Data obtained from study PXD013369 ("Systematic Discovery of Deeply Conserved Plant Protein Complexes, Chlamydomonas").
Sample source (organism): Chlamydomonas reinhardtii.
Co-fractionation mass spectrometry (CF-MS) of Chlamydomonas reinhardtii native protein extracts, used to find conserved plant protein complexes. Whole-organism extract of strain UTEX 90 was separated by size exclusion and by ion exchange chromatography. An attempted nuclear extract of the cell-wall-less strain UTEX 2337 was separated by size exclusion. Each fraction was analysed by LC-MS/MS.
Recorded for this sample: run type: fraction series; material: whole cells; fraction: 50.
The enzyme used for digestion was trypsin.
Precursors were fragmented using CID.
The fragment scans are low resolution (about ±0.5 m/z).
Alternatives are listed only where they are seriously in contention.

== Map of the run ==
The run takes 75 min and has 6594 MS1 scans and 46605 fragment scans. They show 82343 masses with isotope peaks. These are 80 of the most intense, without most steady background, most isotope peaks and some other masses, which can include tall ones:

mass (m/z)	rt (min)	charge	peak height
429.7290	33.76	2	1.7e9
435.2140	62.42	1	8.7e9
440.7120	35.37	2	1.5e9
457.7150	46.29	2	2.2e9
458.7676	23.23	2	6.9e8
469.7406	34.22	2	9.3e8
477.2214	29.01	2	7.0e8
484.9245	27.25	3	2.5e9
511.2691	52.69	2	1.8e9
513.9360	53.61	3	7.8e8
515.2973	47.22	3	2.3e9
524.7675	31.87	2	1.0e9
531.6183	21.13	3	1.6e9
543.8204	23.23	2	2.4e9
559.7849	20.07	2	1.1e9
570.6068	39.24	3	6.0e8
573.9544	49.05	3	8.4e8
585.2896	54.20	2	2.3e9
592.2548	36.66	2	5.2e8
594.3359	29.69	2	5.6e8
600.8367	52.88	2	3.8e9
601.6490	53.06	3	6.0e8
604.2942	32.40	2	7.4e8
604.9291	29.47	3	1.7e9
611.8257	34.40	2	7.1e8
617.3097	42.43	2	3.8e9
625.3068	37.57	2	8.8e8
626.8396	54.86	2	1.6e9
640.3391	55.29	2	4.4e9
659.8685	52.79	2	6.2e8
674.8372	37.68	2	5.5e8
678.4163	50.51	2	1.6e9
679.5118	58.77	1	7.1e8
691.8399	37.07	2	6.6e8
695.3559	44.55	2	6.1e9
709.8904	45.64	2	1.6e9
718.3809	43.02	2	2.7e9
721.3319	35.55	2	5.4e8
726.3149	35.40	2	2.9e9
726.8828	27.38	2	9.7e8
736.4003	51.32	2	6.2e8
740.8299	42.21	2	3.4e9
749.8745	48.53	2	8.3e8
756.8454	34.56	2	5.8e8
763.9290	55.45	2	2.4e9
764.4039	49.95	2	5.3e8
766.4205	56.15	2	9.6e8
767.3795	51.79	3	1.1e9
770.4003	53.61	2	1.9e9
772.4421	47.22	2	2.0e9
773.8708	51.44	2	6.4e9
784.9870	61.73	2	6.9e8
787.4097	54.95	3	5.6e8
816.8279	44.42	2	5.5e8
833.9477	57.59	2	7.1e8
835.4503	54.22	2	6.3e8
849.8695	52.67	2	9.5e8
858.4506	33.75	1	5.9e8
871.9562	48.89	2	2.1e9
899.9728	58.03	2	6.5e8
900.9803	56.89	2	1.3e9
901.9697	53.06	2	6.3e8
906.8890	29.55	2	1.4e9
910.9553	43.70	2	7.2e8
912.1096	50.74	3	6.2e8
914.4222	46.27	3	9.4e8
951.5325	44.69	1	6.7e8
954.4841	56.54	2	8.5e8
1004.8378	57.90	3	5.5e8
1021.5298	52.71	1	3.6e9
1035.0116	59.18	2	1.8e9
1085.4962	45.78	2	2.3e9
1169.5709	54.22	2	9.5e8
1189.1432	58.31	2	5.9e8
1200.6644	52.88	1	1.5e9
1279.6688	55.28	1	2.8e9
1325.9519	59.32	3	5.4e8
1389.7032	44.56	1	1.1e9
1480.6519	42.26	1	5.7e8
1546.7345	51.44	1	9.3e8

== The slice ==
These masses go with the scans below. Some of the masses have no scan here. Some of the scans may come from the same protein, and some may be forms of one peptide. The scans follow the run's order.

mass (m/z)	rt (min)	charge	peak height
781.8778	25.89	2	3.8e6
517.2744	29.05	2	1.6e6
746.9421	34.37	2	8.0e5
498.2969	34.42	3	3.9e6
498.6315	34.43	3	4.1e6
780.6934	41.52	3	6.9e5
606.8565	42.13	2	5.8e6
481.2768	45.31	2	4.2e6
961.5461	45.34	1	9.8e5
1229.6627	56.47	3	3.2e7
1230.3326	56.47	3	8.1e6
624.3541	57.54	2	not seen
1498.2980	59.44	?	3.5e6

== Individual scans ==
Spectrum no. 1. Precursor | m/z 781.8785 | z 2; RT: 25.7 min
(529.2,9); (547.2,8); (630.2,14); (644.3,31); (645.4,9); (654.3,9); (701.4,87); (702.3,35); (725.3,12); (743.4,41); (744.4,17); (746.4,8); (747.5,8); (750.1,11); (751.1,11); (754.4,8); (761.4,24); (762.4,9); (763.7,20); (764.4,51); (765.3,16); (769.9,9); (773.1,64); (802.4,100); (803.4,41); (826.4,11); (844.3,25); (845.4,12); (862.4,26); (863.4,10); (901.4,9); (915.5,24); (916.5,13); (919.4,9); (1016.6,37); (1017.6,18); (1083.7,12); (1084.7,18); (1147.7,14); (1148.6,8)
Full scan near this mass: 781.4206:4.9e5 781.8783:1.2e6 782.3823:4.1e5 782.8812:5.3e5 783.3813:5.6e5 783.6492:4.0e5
Peak assignments: 529.2 -> b6-H2O, 547.2 -> b6 or y5, 630.2 -> b7-H2O, 644.3 -> y6, 645.4 -> y6 13C, 701.4 -> y7, 702.3 -> y7 13C, 743.4 -> b8-H2O, 744.4 -> b8-H2O 13C, 746.4 -> y15^2, 761.4 -> b8, 762.4 -> b8 13C, 773.1 -> prec-H2O^2, 802.4 -> y8, 803.4 -> y8 13C, 844.3 -> b9-H2O, 845.4 -> b9-H2O 13C, 862.4 -> b9, 863.4 -> b9 13C, 901.4 -> b10-H2O, 915.5 -> y9, 916.5 -> y9 13C, 919.4 -> b10, 1016.6 -> y10, 1017.6 -> y10 13C, 1147.7 -> y11, 1148.6 -> y11 13C
Putative IDs:
  AADGTMTITGPQNSAK 99%

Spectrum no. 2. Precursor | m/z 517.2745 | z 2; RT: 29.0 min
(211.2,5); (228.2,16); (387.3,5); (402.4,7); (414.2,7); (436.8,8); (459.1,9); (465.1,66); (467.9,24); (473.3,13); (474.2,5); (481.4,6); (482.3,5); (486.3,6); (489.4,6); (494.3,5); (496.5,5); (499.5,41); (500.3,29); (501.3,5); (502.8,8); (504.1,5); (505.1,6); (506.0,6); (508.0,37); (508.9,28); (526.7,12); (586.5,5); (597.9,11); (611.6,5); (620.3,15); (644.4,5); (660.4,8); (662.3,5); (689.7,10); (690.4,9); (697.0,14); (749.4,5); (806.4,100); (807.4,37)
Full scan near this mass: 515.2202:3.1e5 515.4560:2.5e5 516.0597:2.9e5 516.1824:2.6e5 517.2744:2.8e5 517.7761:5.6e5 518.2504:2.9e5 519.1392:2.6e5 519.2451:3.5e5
Peak assignments: 211.2 -> b2-NH3, 228.2 -> b2, 414.2 -> b4, 467.9 -> y8^2, 473.3 -> y4, 474.2 -> y4 13C, 508.0 -> prec-H2O^2, 620.3 -> y5, 749.4 -> y6, 806.4 -> y7, 807.4 -> y7 13C
Putative IDs:
  VQGEFNALR 99%

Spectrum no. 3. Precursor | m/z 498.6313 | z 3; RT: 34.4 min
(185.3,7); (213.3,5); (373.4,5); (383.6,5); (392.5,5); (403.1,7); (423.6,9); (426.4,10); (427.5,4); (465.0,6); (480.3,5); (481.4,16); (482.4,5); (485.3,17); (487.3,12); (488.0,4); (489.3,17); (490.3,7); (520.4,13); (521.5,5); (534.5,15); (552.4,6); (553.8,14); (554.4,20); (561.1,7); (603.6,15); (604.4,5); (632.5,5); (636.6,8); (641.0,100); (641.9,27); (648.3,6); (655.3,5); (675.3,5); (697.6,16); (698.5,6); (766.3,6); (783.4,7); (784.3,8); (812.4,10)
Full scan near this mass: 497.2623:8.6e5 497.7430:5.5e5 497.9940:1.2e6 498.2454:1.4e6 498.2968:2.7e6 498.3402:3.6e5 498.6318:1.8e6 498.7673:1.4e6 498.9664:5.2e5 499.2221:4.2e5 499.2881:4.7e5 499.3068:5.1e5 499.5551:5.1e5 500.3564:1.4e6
Peak assignments: 185.3 -> a2, 213.3 -> b2, 373.4 -> y3, 423.6 -> b9^2, 426.4 -> b4, 487.3 -> b10^2, 520.4 -> y4, 521.5 -> y4 13C, 534.5 -> y10^2, 561.1 -> b11^2, 603.6 -> b6-NH3 or y11-H2O^2, 641.0 -> y12^2, 648.3 -> y5, 697.6 -> y13^2
Putative IDs:
  VLGRPPPGAQFVVR selected as M+1 99%

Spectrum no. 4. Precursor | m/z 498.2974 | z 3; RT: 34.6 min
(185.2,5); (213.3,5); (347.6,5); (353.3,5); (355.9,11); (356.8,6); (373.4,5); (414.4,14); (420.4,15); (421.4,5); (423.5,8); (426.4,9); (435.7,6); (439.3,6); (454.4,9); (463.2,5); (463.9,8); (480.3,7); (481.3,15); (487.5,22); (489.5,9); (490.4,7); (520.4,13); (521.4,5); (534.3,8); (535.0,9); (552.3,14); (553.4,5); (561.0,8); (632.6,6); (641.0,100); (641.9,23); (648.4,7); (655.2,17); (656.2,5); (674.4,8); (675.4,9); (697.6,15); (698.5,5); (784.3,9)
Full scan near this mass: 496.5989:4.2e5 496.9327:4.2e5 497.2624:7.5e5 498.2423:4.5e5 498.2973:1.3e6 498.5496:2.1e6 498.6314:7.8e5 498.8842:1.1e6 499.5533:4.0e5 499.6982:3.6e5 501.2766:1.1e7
Peak assignments: 185.2 -> a2, 213.3 -> b2, 373.4 -> y3, 414.4 -> b9-H2O^2, 423.5 -> b9^2, 426.4 -> b4, 487.5 -> b10^2, 520.4 -> y4, 521.4 -> y4 13C, 534.3 -> y10^2, 561.0 -> b11^2, 641.0 -> y12^2, 648.4 -> y5, 697.6 -> y13^2
Putative IDs:
  VLGRPPPGAQFVVR 90%

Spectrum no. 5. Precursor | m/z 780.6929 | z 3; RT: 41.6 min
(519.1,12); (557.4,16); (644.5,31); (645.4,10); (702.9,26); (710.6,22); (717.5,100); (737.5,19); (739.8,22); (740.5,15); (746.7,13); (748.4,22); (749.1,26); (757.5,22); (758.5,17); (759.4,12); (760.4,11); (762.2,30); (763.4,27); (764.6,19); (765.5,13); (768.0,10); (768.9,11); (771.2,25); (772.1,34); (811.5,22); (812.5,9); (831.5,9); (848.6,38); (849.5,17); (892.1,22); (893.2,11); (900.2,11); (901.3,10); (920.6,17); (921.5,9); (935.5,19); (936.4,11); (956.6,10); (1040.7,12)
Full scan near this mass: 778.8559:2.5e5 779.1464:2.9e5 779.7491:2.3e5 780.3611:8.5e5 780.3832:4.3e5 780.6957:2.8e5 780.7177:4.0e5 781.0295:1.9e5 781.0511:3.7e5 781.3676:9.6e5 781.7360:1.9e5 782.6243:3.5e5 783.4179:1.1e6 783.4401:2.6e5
Peak assignments: 702.9 -> b12^2, 746.7 -> b13^2, 831.5 -> y14^2 or y8-NH3, 848.6 -> y8, 849.5 -> y8 13C, 900.2 -> y15^2, 935.5 -> y9, 936.4 -> y9 13C, 956.6 -> y16^2
Putative IDs:
  GAADIIHC[Carbamidomethyl]HDWQSAPVAYGDR selected as M+1 65%

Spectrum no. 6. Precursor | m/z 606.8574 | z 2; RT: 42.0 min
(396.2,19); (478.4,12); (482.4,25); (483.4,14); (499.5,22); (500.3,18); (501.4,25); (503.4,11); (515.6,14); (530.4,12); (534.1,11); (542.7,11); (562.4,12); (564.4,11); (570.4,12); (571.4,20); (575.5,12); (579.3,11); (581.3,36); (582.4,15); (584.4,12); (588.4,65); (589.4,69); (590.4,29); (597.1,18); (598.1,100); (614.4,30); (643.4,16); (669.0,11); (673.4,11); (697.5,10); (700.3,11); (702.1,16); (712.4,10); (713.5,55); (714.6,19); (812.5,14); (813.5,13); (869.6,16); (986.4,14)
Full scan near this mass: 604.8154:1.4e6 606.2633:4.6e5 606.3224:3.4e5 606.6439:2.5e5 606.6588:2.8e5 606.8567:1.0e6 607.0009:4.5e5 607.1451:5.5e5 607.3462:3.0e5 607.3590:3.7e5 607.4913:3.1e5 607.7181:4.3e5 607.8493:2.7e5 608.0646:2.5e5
Peak assignments: 482.4 -> b6-H2O, 501.4 -> y4, 581.3 -> b7-H2O, 598.1 -> prec-H2O^2, 614.4 -> y5, 712.4 -> b8, 713.5 -> y6, 714.6 -> y6 13C, 812.5 -> y7, 869.6 -> y8
Putative IDs:
  GANTGVVINVLR 99%

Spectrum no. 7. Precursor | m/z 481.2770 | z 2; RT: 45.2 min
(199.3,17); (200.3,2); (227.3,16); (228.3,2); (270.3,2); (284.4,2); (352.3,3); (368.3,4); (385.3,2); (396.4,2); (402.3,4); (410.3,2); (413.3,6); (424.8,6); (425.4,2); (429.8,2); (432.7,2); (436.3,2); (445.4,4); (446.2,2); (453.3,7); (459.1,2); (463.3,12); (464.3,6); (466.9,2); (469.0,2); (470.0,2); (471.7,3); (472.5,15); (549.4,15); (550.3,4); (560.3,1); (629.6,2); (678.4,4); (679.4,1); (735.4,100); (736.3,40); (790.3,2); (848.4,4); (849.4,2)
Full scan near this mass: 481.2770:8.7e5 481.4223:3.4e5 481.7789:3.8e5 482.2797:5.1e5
Peak assignments: 199.3 -> a2, 227.3 -> b2, 270.3 -> y2-H2O, 368.3 -> y6^2, 402.3 -> y3, 413.3 -> b4, 424.8 -> y7^2, 472.5 -> prec-H2O^2, 549.4 -> y4, 550.3 -> y4 13C, 560.3 -> b5, 678.4 -> y5, 679.4 -> y5 13C, 735.4 -> y6, 736.3 -> y6 13C, 848.4 -> y7, 849.4 -> y7 13C
Putative IDs:
  LLGEFNLR 99%

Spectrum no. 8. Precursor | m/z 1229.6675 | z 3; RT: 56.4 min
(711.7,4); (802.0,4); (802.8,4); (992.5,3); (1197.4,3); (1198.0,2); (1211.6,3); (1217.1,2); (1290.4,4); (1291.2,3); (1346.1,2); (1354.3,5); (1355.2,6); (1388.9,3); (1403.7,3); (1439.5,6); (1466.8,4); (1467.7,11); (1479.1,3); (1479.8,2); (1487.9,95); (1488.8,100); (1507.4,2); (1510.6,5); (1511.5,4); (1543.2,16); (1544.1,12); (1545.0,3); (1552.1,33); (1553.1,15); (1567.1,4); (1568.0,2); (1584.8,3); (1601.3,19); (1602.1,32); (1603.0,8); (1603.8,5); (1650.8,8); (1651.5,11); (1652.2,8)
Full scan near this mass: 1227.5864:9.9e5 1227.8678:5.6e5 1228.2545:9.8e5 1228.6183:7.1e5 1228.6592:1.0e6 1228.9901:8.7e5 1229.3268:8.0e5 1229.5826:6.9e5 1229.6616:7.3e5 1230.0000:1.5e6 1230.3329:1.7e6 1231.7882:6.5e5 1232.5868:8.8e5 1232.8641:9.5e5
Peak assignments: 802.0 -> y15^2, 1466.8 -> y28^2, 1488.8 -> y14-NH3, 1567.1 -> y30^2
Putative IDs:
  LLLTLLSPHALAGNQLLLSDPNDLHDGSTFTTGLK selected as M+1 50%

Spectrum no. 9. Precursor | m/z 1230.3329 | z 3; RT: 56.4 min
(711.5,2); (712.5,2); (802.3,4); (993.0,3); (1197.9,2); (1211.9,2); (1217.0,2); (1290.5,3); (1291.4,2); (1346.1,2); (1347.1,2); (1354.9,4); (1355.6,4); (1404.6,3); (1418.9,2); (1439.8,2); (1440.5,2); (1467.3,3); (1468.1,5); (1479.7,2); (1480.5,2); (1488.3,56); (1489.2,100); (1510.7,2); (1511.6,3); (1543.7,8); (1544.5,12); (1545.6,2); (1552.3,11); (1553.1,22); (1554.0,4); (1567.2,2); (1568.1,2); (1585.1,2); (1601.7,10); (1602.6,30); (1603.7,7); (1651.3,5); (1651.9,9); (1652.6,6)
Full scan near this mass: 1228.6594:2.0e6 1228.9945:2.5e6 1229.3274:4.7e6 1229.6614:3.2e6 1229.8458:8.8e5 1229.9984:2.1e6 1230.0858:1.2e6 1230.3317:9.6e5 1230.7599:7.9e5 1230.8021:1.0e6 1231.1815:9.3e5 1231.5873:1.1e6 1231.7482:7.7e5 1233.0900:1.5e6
Peak assignments: 802.3 -> y15^2, 1467.3 -> y28^2, 1511.6 -> b29^2
Putative IDs:
  LLLTLLSPHALAGNQLLLSDPN[Deamidated]DLHDGSTFTTGLK selected as M+2 30%
  LLLTLLSPHALAGN[Deamidated]QLLLSDPNDLHDGSTFTTGLK selected as M+2 10%

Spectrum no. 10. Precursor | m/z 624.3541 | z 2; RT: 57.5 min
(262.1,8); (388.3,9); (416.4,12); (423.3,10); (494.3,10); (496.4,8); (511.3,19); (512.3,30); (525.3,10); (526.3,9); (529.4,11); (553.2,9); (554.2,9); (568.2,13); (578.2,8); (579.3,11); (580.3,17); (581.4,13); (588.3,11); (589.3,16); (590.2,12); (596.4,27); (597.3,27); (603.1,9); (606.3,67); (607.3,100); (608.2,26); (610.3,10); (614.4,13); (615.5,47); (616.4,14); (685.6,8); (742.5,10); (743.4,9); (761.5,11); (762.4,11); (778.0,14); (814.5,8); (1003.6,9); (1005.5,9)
Peak assignments: 416.4 -> y4, 512.3 -> y5-NH3, 529.4 -> y5, 588.3 -> b5-H2O, 606.3 -> b5, 615.5 -> prec-H2O^2, 814.5 -> b7-H2O, 1005.5 -> y9
Putative IDs:
  EIFDTLLAAVR 99%

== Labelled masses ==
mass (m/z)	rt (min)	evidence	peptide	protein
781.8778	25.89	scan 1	AADGTMTITGPQNSAK	FAS1 domain-containing protein (A0A2K3CW59)
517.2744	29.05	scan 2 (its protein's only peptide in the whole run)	VQGEFNALR	starch synthase (A0A2K3D094) (rests on one peptide)
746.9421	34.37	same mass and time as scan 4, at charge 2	VLGRPPPGAQFVVR	FAS1 domain-containing protein (A0A2K3CW59)
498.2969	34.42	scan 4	VLGRPPPGAQFVVR	FAS1 domain-containing protein (A0A2K3CW59)
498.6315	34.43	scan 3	VLGRPPPGAQFVVR selected as M+1	FAS1 domain-containing protein (A0A2K3CW59)
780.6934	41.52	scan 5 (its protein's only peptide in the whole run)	GAADIIHC[Carbamidomethyl]HDWQSAPVAYGDR selected as M+1 (uncertain)	starch synthase (A0A2K3D094), if the peptide is right (rests on one peptide)
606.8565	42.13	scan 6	GANTGVVINVLR	FAS1 domain-containing protein (A0A2K3CW59)
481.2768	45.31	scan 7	LLGEFNLR	FAS1 domain-containing protein (A0A2K3CW59)
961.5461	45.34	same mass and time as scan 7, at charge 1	LLGEFNLR	FAS1 domain-containing protein (A0A2K3CW59)
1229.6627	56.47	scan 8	LLLTLLSPHALAGNQLLLSDPNDLHDGSTFTTGLK selected as M+1 (uncertain)	FAS1 domain-containing protein (A0A2K3CW59), if the peptide is right
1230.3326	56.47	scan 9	LLLTLLSPHALAGNQLLLSDPN[Deamidated]DLHDGSTFTTGLK selected as M+2 (only a guess)	FAS1 domain-containing protein (A0A2K3CW59), if the peptide is right
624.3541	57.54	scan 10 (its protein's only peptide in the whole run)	EIFDTLLAAVR	Poly A polymerase head domain-containing protein (A0A2K3CQM2) (rests on one peptide)
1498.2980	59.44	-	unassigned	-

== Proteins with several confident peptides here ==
- Scans 1, 3, 4, 6 and 7: 4 peptides of FAS1 domain-containing protein (CHLRE_16g687742v5, A0A2K3CW59). These scans cover residues 99-106, 144-159, 491-504 and 517-528 of its 578 residues. Scans 8 and 9 may belong here too.